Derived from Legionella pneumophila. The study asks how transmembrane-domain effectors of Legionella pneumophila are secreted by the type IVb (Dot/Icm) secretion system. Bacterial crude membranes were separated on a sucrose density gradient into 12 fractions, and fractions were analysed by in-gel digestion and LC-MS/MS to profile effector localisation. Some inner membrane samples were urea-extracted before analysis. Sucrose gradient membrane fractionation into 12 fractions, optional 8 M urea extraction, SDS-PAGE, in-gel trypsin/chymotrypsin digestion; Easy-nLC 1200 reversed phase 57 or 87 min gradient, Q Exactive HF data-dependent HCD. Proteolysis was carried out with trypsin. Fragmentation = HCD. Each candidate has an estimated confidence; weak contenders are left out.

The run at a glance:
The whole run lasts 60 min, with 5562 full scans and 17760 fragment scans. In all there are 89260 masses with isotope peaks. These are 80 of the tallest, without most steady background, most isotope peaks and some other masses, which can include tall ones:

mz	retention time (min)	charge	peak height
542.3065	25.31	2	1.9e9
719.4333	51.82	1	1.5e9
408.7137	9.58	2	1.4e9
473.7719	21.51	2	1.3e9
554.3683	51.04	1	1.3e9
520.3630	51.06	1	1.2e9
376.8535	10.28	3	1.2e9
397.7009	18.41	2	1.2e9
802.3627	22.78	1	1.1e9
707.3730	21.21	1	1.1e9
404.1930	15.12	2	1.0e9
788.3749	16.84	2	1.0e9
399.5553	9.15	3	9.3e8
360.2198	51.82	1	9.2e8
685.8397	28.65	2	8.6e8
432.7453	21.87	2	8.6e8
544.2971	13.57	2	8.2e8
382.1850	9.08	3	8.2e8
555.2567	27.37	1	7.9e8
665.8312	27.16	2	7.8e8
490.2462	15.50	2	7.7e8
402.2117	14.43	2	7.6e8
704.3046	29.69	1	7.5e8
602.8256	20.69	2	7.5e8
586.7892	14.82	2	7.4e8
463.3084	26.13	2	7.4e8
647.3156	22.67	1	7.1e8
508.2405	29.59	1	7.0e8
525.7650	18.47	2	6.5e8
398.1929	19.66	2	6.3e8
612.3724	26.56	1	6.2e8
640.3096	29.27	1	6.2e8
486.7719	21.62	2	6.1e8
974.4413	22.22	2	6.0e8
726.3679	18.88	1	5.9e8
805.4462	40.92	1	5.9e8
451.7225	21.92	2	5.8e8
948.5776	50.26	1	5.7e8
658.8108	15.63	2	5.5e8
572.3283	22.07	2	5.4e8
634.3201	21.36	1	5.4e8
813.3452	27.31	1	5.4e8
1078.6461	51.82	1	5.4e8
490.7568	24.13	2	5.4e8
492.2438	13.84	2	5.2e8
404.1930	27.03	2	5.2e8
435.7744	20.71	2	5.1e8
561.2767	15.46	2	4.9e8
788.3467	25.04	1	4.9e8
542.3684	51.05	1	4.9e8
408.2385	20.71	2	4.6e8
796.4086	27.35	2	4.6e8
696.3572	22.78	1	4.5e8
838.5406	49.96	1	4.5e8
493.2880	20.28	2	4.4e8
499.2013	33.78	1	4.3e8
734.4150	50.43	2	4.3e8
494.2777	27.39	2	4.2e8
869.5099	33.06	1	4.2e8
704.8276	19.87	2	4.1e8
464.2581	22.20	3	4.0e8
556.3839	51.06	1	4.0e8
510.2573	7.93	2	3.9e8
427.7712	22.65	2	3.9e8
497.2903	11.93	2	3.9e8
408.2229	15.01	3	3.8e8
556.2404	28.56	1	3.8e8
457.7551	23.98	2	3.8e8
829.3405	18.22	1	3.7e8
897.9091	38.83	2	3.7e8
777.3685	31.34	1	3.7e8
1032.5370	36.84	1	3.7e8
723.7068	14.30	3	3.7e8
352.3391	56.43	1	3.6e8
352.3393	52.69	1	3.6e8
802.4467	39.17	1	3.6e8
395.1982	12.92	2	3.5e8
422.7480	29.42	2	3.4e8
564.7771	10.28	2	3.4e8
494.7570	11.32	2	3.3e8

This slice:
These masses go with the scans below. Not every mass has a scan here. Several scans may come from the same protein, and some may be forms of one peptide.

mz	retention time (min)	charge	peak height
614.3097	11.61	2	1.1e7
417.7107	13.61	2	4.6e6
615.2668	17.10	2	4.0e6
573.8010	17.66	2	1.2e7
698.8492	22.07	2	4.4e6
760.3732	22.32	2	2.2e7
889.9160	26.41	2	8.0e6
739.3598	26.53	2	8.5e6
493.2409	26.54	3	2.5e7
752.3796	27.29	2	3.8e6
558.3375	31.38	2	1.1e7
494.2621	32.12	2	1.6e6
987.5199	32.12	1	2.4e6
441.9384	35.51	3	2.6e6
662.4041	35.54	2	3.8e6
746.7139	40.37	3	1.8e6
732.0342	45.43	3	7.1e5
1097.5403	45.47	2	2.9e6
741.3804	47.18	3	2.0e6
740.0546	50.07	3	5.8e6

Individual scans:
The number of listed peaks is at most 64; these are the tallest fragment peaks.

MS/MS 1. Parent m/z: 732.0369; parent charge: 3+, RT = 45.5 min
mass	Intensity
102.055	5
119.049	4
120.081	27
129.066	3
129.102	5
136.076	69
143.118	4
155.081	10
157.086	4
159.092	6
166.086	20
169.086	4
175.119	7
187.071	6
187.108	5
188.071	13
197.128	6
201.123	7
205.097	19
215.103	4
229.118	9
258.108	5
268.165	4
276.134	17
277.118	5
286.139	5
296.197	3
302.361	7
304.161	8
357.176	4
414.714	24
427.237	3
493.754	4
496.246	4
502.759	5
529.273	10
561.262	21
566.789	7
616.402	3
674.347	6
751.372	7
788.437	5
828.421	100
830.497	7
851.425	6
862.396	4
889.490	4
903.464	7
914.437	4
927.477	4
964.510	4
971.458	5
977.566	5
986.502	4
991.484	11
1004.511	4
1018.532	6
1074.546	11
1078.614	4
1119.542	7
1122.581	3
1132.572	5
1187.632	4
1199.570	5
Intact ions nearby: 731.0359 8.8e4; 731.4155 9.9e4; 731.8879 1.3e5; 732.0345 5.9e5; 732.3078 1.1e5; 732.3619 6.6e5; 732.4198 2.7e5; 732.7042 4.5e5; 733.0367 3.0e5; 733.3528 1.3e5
Candidate peptides: {"MPVVTFIDTAGAYPGIGAEER": "firm, 99%"}
Source protein: Acetyl-coenzyme A carboxylase carboxyl transferase subunit alpha (accA, Q5ZXE6)
Marked peaks: y8 828.421, imm. Y 136.076, imm. F 120.081, y8^2+ 414.714, y5 561.262, y9 991.484, int PG 155.081, int ID 229.118, y2 304.161, y15-H2O^2+ 751.372, y1 175.119, b8 903.464, int VT 201.123, y11 1119.542, y6 674.347, int PV 197.128, imm. E 102.055, b7 788.437, int GAE 258.108, b11 1132.572, b9-H2O 986.502, b9 1004.511, int PGI 268.165, y9^2+ 496.246, int PVV 296.197, int AG 129.066, b4 427.237

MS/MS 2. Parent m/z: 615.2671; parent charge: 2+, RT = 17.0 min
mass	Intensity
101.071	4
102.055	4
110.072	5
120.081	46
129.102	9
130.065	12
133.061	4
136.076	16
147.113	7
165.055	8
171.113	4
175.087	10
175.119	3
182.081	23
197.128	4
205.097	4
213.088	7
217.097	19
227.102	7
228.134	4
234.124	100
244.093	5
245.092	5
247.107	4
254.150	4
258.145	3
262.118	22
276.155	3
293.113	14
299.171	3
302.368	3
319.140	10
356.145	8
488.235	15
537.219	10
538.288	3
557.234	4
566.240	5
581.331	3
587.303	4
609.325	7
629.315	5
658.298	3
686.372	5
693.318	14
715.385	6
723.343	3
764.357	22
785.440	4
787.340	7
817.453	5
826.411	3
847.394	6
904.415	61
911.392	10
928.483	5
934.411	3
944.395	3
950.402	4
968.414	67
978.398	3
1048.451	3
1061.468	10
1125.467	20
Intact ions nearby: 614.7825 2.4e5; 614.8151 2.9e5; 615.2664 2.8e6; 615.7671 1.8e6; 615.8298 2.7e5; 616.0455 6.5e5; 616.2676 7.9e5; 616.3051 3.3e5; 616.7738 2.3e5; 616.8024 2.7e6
Candidate peptides: {"NFGM[Oxidation]ARPEEY": "firm, 99%"}
Source protein: Acetyl-coenzyme A carboxylase carboxyl transferase subunit alpha (accA, Q5ZXE6)
Marked peaks: a2 234.124, y8 968.414, y8-CH4SO 904.415, imm. F 120.081, y1 182.081, y6 764.357, b2 262.118, imm. Y 136.076, y2-H2O 293.113, b6 693.318, y7 911.392, b3 319.140, int PEE 356.145, int PE 227.102, y7-CH4SO 847.394, b6-CH4SO 629.315, b2-NH3 245.092, imm. E 102.055, int FG 205.097, y8-H2O 950.402, b9 1048.451

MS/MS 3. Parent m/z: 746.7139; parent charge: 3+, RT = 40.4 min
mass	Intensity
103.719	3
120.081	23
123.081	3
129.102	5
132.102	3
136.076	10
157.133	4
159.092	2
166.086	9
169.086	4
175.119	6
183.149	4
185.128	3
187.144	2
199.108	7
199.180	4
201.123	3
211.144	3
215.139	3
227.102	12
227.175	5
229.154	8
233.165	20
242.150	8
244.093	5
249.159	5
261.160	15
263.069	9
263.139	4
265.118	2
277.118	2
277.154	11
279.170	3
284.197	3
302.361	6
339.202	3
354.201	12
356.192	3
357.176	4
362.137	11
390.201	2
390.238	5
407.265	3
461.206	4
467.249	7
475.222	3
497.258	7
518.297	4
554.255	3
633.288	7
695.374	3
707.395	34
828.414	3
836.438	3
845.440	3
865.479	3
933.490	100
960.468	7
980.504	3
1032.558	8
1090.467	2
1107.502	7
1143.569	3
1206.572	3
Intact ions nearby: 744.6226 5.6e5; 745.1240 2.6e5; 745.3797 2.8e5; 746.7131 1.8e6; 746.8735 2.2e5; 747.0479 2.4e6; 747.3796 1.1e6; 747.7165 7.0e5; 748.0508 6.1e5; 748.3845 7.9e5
Candidate peptides: {"IFENELVDM[Oxidation]VVPEPLGGAHR": "firm, 99%"}
Source protein: Acetyl-coenzyme A carboxylase carboxyl transferase subunit alpha (accA, Q5ZXE6)
Marked peaks: y9 933.490, y7 707.395, imm. F 120.081, a2 233.165, b2 261.160, y7^2+ 354.201, int PE 227.102, int VDM[Oxidation] 362.137, int DM[Oxidation] 263.069, y10 1032.558, int PE-CO 199.108, b9 1107.502, b8 960.468, y9^2+ 467.249, b5 633.288, y5 497.258, y1 175.119, int EN 244.093, int NEL 357.176, int VDM[Oxidation]V 461.206, int PL-CO 183.149, b7 845.440, b7-NH3 828.414, int PL 211.144, b10 1206.572, y8 836.438, int LVDM[Oxidation] 475.222, int FE 277.118, b3 390.201, b9-NH3 1090.467

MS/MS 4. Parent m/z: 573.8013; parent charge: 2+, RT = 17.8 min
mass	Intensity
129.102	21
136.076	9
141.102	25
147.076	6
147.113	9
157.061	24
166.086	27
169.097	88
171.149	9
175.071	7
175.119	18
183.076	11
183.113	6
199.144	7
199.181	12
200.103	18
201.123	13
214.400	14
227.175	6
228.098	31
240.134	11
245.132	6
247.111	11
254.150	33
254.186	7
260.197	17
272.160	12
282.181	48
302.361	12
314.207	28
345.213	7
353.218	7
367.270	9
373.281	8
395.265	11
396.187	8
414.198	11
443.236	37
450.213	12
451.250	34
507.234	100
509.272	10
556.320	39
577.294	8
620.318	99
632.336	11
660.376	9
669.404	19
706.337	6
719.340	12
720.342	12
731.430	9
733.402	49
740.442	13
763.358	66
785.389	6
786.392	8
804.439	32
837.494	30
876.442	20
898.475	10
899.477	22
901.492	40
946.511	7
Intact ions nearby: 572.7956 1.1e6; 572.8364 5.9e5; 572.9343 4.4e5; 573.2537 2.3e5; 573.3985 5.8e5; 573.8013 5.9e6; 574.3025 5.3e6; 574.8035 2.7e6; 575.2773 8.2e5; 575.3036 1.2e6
Candidate peptides: {"SSAPAIIGGM[Oxidation]AR": "firm, 99%"}
Source protein: Acetyl-coenzyme A carboxylase carboxyl transferase subunit alpha (accA, Q5ZXE6)
Marked peaks: y5 507.234, y6 620.318, y7 733.402, int PAI 282.181, y9 901.492, y6-CH4SO 556.320, y5-CH4SO 443.236, y9^2+ 451.250, y8 804.439, b3-H2O 228.098, y9-CH4SO 837.494, b2-H2O 157.061, y7-CH4SO 669.404, y1 175.119, y8-CH4SO 740.442, y4 450.213, int APA 240.134, int PAII 395.265, b5 414.198, b6-H2O 509.272, b5-H2O 396.187, int APAI 353.218, b2 175.071, a2 147.076

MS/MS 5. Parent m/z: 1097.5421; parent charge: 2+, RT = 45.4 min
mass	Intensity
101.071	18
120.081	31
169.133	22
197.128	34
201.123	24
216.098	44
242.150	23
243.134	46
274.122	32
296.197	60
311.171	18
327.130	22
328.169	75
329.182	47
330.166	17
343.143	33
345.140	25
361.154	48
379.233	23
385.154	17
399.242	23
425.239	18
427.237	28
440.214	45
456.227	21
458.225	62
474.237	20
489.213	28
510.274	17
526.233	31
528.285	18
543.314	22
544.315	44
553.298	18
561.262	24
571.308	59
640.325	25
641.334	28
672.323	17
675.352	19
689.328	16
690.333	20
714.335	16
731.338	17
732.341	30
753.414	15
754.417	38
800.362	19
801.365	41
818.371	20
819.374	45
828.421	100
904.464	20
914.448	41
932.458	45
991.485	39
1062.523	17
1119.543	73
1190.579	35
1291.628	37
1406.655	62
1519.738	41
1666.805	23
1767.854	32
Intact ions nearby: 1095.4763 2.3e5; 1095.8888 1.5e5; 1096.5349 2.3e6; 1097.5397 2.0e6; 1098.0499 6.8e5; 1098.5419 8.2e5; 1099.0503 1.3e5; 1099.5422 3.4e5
Same neutral mass as scan 1, in a different charge state and at about the same time. Recurring here: that scan's b4, y5, y8, y9 and y11.
Candidate peptides: {"MPVVTFIDTAGAYPGIGAEER": "firm, 99%"}
Source protein: Acetyl-coenzyme A carboxylase carboxyl transferase subunit alpha (accA, Q5ZXE6)
Marked peaks: y8 828.421, b3 328.169, y11 1119.543, y14 1406.655, int PVV 296.197, int PVVTF 544.315, y15 1519.738, y9 991.485, y13 1291.628, y12 1190.579, y17 1767.854, imm. F 120.081, b4 427.237, int DTAG 345.140, y5 561.262, a4 399.242, y16 1666.805, int IGA 242.150, b6 675.352, b5 528.285, b5-H2O 510.274, int IDT 330.166, y10 1062.523, y7-NH3 714.335

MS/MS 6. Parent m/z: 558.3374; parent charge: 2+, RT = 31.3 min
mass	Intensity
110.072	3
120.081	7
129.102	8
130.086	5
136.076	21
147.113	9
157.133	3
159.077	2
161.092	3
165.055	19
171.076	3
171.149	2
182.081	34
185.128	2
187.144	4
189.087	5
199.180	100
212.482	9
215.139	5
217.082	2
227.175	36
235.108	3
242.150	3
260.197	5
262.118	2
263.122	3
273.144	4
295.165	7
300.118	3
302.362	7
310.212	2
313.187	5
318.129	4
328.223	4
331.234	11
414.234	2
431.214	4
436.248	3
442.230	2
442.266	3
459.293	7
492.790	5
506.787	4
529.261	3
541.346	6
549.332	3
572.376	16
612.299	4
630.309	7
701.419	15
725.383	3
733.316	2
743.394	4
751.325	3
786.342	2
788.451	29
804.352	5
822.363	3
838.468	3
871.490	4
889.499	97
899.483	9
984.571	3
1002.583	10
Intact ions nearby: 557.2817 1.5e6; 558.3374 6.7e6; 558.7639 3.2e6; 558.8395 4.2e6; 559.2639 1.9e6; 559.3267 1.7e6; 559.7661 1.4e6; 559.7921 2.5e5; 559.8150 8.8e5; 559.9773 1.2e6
Candidate peptides: {"LLTSELQALK": "firm, 99%"}
Source protein: Acetyl-coenzyme A carboxylase carboxyl transferase subunit alpha (accA, Q5ZXE6)
Marked peaks: a2 199.180, y8 889.499, b2 227.175, y7 788.451, y5 572.376, y6 701.419, y3 331.234, y9 1002.583, y1 147.113, y1-H2O 129.102, y4 459.293, y9-H2O^2+ 492.790, y1-NH3 130.086, int TS 189.087, y2 260.197, int LT 215.139, int LQA 313.187, b3 328.223, int LT-CO 187.144, y8-H2O 871.490, int LTSE 431.214, int TSE 318.129, y9-H2O 984.571, int TS-CO 161.092, y8-H2O^2+ 436.248, y4-NH3 442.266, int AL-CO 157.133, b8-H2O 838.468, int TSE-H2O 300.118, int TS-H2O 171.076, p-H2O^2+ 549.332, int LQ 242.150, int AL 185.128, int SE 217.082, int ELQA 442.230, b3-H2O 310.212

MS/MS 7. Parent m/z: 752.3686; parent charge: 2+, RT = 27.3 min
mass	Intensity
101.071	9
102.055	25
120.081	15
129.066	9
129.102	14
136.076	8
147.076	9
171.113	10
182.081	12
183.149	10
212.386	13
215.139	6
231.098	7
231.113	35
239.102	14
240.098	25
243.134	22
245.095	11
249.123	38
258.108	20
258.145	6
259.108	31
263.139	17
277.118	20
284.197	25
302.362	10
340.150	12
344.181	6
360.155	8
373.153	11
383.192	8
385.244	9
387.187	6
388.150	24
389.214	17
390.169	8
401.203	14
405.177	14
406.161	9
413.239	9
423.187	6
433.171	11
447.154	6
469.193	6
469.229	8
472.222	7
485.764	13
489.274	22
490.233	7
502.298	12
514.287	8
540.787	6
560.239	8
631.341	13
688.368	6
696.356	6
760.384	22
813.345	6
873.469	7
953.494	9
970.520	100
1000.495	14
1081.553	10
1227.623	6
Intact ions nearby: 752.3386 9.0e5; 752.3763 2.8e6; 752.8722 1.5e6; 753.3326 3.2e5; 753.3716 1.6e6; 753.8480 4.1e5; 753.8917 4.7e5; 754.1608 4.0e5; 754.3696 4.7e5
Candidate peptides: {"EFEQPIEELNQK": "firm, 99%"}
Source protein: Acetyl-coenzyme A carboxylase carboxyl transferase subunit alpha (accA, Q5ZXE6)
Marked peaks: y8 970.520, a2 249.123, b2-H2O 259.108, int EQ-H2O 240.098, a1 102.055, b3-H2O 388.150, y6 760.384, int IE 243.134, b2 277.118, int EQ 258.108, y3 389.214, imm. F 120.081, int FEQ 405.177, y1-H2O 129.102, y5 631.341, y8^2+ 485.764, y4 502.298, y9-NH3 1081.553, y8-NH3 953.494, imm. Q 101.071, b3 406.161, int PIEE 469.229, y7 873.469, int IE-CO 215.139, y9-H2O^2+ 540.787, y10 1227.623, y2-NH3 258.145, int PIEELN 696.356

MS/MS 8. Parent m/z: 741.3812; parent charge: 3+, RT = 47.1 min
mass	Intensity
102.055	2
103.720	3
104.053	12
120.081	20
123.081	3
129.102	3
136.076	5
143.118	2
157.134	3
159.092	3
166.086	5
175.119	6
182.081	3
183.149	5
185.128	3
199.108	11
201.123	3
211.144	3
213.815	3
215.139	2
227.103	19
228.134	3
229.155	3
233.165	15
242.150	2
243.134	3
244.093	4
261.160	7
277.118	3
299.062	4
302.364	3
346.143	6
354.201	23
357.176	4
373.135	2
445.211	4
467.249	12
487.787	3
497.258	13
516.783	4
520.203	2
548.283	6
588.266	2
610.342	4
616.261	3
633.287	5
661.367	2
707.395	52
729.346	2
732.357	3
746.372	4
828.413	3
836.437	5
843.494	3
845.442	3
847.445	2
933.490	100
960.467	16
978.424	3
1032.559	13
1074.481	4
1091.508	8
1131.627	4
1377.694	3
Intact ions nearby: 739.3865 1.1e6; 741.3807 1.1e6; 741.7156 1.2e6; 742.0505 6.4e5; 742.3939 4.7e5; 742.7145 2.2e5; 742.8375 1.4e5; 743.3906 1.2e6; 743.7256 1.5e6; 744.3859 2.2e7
Against scan 3, the neutral mass is about 16.00 Da lighter. Shared peaks include that scan's y1, y5, y7, y7^2+, y8, y9, y9^2+ and y10. Moved by the same mass: that scan's b9 to 1091.508.
Candidate peptides: {"IFENELVDMVVPEPLGGAHR": "firm, 99%"}
Source protein: Acetyl-coenzyme A carboxylase carboxyl transferase subunit alpha (accA, Q5ZXE6)
Marked peaks: y9 933.490, y7 707.395, y7^2+ 354.201, imm. F 120.081, int PE 227.103, b8 960.467, a2 233.165, y10 1032.559, y5 497.258, y9^2+ 467.249, imm. M 104.053, int PE-CO 199.108, b9 1091.508, b2 261.160, y1 175.119, int VDM 346.143, b5 633.287, y8 836.437, int PL-CO 183.149, int NEL 357.176, b6 746.372, b9-NH3 1074.481, int EN 244.093, y6 610.342, int VDMV 445.211, y10^2+ 516.783, y11 1131.627, int LGG 228.134, int PL 211.144, y13 1377.694, b7 845.442, b7-NH3 828.413, int EL 243.134, b5-NH3 616.261, int FE 277.118, int FENE 520.203, int ENE 373.135, b6-NH3 729.346, imm. E 102.055, int EL-CO 215.139

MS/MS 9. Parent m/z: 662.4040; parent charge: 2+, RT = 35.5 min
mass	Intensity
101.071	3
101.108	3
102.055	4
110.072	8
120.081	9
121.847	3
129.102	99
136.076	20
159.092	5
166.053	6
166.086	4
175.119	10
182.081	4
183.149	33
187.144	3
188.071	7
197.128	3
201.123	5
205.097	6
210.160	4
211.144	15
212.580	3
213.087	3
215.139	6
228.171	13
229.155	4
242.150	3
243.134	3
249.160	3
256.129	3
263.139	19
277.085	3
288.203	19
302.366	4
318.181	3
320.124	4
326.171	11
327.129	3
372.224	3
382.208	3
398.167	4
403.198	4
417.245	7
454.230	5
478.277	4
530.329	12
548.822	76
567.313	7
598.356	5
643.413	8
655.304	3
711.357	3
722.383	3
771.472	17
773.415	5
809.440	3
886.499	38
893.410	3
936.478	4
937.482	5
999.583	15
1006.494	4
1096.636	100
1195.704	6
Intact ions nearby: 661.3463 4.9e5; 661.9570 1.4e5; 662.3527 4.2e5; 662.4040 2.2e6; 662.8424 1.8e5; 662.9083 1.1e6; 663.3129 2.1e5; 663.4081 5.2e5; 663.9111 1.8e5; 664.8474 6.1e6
Candidate peptides: {"KVPLDQLIELR": "firm, 99%"}
Source protein: Acetyl-coenzyme A carboxylase carboxyl transferase subunit alpha (accA, Q5ZXE6)
Marked peaks: y9 1096.636, y9^2+ 548.822, y7 886.499, y2 288.203, y6 771.472, y8 999.583, b2-NH3 211.144, b2 228.171, y4 530.329, int PLD 326.171, y1 175.119, y5 643.413, y3 417.245, int PLDQL 567.313, int IE-CO 215.139, y10 1195.704, int PLDQ 454.230, y10^2+ 598.356, b2-H2O 210.160, imm. E 102.055, int IE 243.134, int VP 197.128, imm. Q 101.071, a1 101.108, int QL 242.150

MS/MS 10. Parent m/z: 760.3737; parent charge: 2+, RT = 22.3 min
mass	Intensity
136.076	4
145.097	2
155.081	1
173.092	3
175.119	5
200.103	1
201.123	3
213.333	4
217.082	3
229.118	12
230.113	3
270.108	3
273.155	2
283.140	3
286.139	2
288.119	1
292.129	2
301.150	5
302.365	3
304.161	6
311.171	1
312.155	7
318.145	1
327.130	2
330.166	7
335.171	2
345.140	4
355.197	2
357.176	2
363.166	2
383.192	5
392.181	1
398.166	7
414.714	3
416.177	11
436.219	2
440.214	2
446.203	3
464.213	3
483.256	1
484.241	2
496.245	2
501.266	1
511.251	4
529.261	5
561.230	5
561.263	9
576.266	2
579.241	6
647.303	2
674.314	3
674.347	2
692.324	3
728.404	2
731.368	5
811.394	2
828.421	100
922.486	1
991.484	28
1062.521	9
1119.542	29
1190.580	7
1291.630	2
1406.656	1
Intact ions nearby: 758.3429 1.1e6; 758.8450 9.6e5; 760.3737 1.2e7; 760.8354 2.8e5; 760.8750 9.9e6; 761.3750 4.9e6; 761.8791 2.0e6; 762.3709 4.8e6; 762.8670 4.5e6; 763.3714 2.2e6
Compared with scan 5, this peptide measures about 674.34 Da lighter. The peaks in common include scan 5's y5, y8, y9, y10, y11, y12, y13 and y14.
Candidate peptides: {"IDTAGAYPGIGAEER": "firm, 99%"}
Source protein: Acetyl-coenzyme A carboxylase carboxyl transferase subunit alpha (accA, Q5ZXE6)
Marked peaks: y8 828.421, y11 1119.542, y9 991.484, b2 229.118, y3-NH3 416.177, y5 561.263, y10 1062.521, b3-H2O 312.155, b3 330.166, y12 1190.580, y2 304.161, y7 731.368, int TAGA 301.150, b6 529.261, y1 175.119, b4-H2O 383.192, b6-H2O 511.251, imm. Y 136.076, int DTAG 345.140, b7-H2O 674.314, int TAG 230.113, a2 201.123, b7 692.324, y8^2+ 414.714, int DTA-H2O 270.108, int DT 217.082, int TA 173.092, y13 1291.630, y8-NH3 811.394, b5-H2O 440.214, int AGAY 363.166, int TA-CO 145.097, y9^2+ 496.245, y6 674.347, int GAY 292.129, y14 1406.656, int AGA 200.103, a6 501.266, int PG 155.081, int DTA 288.119, int YPG 318.145

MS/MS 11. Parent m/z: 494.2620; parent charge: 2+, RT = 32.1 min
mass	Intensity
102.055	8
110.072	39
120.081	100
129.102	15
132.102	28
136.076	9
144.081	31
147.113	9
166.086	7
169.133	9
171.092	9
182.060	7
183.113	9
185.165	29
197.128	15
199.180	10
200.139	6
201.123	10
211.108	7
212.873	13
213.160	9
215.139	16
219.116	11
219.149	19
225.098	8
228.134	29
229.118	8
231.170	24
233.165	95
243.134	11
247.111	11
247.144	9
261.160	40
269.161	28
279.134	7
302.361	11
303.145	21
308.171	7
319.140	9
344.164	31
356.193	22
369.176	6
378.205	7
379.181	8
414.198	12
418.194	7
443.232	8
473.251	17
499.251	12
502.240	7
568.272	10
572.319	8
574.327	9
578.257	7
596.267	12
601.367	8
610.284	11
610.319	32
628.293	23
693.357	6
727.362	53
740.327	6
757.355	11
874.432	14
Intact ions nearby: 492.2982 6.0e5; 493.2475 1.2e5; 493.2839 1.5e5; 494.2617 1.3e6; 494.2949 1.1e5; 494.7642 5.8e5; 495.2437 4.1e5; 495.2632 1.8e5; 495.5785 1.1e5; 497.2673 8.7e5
Candidate peptides: {"LNGEPVM[Oxidation]VL": "firm, 99%"}
Source protein: Acetyl-coenzyme A carboxylase carboxyl transferase subunit alpha (accA, Q5ZXE6)
Marked peaks: b6 610.319, b2 228.134, y1 132.102, y2 231.170, y8 874.432, b4 414.198, b7 757.355, y2-H2O 213.160, y5 574.327, imm. E 102.055, y3 378.205, b2-NH3 211.108, b7-CH4SO 693.357, a2 200.139, b7-NH3 740.327

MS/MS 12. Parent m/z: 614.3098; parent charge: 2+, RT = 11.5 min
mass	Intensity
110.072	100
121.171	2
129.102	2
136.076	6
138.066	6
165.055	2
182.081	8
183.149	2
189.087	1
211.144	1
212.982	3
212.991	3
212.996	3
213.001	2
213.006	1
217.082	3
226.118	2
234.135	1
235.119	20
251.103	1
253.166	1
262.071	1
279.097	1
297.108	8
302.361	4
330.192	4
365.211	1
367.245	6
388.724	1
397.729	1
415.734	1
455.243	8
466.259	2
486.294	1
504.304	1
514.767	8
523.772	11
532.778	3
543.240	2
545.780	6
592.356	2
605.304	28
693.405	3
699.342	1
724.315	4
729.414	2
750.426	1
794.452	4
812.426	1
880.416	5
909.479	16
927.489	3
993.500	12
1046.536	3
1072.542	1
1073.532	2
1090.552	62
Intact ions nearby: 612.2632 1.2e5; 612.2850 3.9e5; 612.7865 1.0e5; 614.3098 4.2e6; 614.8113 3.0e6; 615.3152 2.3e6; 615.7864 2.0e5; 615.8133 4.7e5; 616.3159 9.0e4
Candidate peptides: {"HPLRPQTTDY": "firm, 99%"}
Source protein: Acetyl-coenzyme A carboxylase carboxyl transferase subunit alpha (accA, Q5ZXE6)
Marked peaks: imm. H 110.072, y9 1090.552, p-H2O^2+ 605.304, b2 235.119, y8 993.500, b9^2+ 523.772, y1 182.081, b9-H2O^2+ 514.767, y2 297.108, int PLR 367.245, y9^2+ 545.780, imm. Y 136.076, y7 880.416, b3-H2O 330.192, y6 724.315, b9 1046.536, int TD 217.082, int PLRPQT 693.405, int PLRPQ 592.356, int PQTTD 543.240, int PL-CO 183.149, int PQ 226.118, b8^2+ 466.259, b6 729.414, y9-NH3 1073.532, b7^2+ 415.734, b4 504.304, y9-H2O 1072.542, y2-H2O 279.097, int TD-CO 189.087, int PL 211.144, b6^2+ 365.211, b4-H2O 486.294

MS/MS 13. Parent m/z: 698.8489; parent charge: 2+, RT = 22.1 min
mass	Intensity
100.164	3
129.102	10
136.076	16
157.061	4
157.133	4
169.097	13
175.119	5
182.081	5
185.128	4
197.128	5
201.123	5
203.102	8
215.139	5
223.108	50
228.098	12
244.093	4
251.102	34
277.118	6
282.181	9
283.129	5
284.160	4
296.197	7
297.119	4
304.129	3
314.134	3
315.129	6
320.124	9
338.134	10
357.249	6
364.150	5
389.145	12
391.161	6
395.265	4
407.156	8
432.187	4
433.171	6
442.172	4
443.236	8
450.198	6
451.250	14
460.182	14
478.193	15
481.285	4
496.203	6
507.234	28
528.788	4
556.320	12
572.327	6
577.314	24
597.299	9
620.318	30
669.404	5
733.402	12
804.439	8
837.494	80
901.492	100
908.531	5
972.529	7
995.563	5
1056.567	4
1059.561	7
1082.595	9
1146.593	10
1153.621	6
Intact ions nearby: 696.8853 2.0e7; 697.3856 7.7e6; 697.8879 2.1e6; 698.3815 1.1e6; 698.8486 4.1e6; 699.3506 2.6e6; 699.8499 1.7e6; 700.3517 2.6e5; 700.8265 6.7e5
Against scan 4, the neutral mass is about 250.10 Da heavier. Shared peaks include that scan's y1, y5, y6, y7, y8, y9 and y9^2+.
Candidate peptides: {"SYSSAPAIIGGM[Oxidation]AR": "firm, 99%"}
Source protein: Acetyl-coenzyme A carboxylase carboxyl transferase subunit alpha (accA, Q5ZXE6)
Marked peaks: y9 901.492, y9-CH4SO 837.494, a2 223.108, b2 251.102, y6 620.318, y5 507.234, imm. Y 136.076, b5-H2O 478.193, y9^2+ 451.250, int AP 169.097, y6-CH4SO 556.320, y7 733.402, y12 1146.593, b3 338.134, int PAI 282.181, b3-H2O 320.124, y12-CH4SO 1082.595, b4-H2O 407.156, y5-CH4SO 443.236, y8 804.439, y11 1059.561, y10 972.529, b5 496.203, y1 175.119, y10-CH4SO 908.531, y7-CH4SO 669.404, y11-CH4SO 995.563, int AI-CO 157.133, int PAII 395.265, int AI 185.128

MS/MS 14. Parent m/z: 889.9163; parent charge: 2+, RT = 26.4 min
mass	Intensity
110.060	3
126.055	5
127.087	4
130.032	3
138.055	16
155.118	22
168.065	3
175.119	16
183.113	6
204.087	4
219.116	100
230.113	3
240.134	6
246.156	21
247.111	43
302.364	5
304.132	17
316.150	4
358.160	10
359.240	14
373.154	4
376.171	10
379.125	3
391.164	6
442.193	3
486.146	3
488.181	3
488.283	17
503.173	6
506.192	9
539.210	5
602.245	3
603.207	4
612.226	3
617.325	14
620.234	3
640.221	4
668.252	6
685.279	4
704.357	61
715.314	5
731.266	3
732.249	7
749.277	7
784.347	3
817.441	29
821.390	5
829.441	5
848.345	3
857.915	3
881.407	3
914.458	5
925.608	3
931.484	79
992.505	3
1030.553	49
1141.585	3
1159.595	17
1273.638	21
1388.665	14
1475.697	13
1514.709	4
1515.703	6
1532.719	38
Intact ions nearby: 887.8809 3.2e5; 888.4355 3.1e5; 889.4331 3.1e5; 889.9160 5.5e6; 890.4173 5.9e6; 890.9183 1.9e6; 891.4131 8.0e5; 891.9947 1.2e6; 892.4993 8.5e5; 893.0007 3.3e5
Candidate peptides: {"M[Oxidation]VGSDNEVNLSEEIAR": "firm, 99%"}
Source protein: Acetyl-coenzyme A carboxylase carboxyl transferase subunit alpha (accA, Q5ZXE6)
Marked peaks: a2 219.116, y8 931.484, y6 704.357, y9 1030.553, b2 247.111, y14 1532.719, y7 817.441, y11 1273.638, y2 246.156, y4 488.283, y10 1159.595, b3 304.132, y1 175.119, y12 1388.665, y5 617.325, y3 359.240, y13 1475.697, b5 506.192, b7-NH3 732.249, b7 749.277, y14-NH3 1515.703, b4 391.164, b3-CH4SO 240.134, b2-CH4SO 183.113, y8-NH3 914.458, b7-CH4SO 685.279, b6-NH3 603.207, b4-H2O 373.154, y14-H2O 1514.709, b5-CH4SO 442.193, b5-H2O 488.181, b8 848.345, y10-H2O 1141.585, b7-H2O 731.266, b8-CH4SO 784.347, b6 620.234, p-NH3^2+ 881.407, p-CH4SO^2+ 857.915

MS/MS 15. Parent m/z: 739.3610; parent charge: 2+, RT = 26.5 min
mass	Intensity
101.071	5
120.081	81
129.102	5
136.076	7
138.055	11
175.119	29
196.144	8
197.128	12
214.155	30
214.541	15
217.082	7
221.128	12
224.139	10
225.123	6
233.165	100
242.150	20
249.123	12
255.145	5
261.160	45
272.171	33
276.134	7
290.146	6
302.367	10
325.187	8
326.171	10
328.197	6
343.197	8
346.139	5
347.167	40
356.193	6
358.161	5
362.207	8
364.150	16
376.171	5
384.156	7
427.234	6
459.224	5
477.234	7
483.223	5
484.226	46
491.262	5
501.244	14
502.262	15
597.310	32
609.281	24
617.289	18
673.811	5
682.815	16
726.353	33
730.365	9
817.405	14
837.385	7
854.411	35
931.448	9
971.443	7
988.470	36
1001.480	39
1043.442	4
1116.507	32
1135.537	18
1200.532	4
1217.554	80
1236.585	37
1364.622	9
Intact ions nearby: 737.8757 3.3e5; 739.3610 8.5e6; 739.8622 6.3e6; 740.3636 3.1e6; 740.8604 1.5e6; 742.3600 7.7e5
Candidate peptides: {"IFTDFQELHGDR": "firm, 99%"}
Source protein: Acetyl-coenzyme A carboxylase carboxyl transferase subunit alpha (accA, Q5ZXE6)
Marked peaks: a2 233.165, imm. F 120.081, y10 1217.554, y4 484.226, b2 261.160, y3 347.167, y8 1001.480, y7 854.411, y6 726.353, y5 597.310, y9 1116.507, y1 175.119, y10^2+ 609.281, y11^2+ 682.815, int FTD 364.150, y8^2+ 501.244, int FT 249.123, int FT-CO 221.128, y11 1364.622, b3 362.207, y7-NH3 837.385, b4 477.234, int TD 217.082, int FQ 276.134, y2 290.146, int FTD-H2O 346.139, b4-H2O 459.224, y11-H2O^2+ 673.811, imm. Q 101.071, y10-NH3 1200.532
Probable co-eluting peptide: QLTFGNSIDTEPR [z=2] - b2 242.150, y2 272.171, b3 343.197, y4 502.262, y5 617.289, y7 817.405, y8 931.448, y9 988.470, y10 1135.537, y11 1236.585

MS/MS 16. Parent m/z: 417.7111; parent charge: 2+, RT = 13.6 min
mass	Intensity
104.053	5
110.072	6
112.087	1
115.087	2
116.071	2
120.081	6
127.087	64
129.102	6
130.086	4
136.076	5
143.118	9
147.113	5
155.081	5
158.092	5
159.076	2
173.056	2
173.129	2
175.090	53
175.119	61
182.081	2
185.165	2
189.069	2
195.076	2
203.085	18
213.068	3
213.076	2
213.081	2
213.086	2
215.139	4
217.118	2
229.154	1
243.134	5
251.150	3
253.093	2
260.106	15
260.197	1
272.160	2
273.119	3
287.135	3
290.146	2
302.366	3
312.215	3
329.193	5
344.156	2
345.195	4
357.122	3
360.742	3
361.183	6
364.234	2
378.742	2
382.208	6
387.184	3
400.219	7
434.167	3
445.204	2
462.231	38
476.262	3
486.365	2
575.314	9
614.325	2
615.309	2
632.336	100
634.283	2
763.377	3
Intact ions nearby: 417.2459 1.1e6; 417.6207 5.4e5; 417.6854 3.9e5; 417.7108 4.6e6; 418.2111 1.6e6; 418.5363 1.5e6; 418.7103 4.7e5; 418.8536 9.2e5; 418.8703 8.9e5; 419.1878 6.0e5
Candidate peptides: {"AMGITADR": "firm, 99%"}
Source protein: Acetyl-coenzyme A carboxylase carboxyl transferase subunit alpha (accA, Q5ZXE6)
Marked peaks: y6 632.336, y1 175.119, a2 175.090, y4 462.231, b2 203.085, b3 260.106, y5 575.314, y3 361.183, imm. M 104.053, y1-NH3 158.092, int IT 215.139, y7 763.377, y2-NH3 273.119, y4-NH3 445.204, int MG 189.069, y6-H2O 614.325, y2 290.146, int GIT 272.160, y6-NH3 615.309, y3-NH3 344.156, imm. R-NH3 112.087

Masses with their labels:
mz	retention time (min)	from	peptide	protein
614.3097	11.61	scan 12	HPLRPQTTDY	accA
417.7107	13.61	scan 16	AMGITADR	accA
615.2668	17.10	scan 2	NFGM[Oxidation]ARPEEY	accA
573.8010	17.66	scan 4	SSAPAIIGGM[Oxidation]AR	accA
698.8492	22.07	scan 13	SYSSAPAIIGGM[Oxidation]AR	accA
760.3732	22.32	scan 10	IDTAGAYPGIGAEER	accA
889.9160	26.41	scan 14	M[Oxidation]VGSDNEVNLSEEIAR	accA
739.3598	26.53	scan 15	IFTDFQELHGDR	accA
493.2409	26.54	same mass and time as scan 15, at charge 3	IFTDFQELHGDR	accA
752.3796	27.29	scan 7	EFEQPIEELNQK	accA
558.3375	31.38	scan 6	LLTSELQALK	accA
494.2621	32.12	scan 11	LNGEPVM[Oxidation]VL	accA
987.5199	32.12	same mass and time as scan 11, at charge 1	LNGEPVM[Oxidation]VL	accA
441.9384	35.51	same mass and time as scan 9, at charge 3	KVPLDQLIELR	accA
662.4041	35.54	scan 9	KVPLDQLIELR	accA
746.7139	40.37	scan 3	IFENELVDM[Oxidation]VVPEPLGGAHR	accA
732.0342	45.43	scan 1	MPVVTFIDTAGAYPGIGAEER	accA
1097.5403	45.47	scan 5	MPVVTFIDTAGAYPGIGAEER	accA
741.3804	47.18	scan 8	IFENELVDMVVPEPLGGAHR	accA
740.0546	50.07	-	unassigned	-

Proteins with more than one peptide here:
- Scans 1, 2, 3, 4, 5, 6, 7, 8, 9, 10, 11, 12, 13, 14, 15 and 16: 14 peptides of Acetyl-coenzyme A carboxylase carboxyl transferase subunit alpha (accA, Q5ZXE6). These scans cover residues 7-18, 24-39, 66-75, 79-113, 128-137, 152-172, 247-274 and 286-306 of its 317 residues.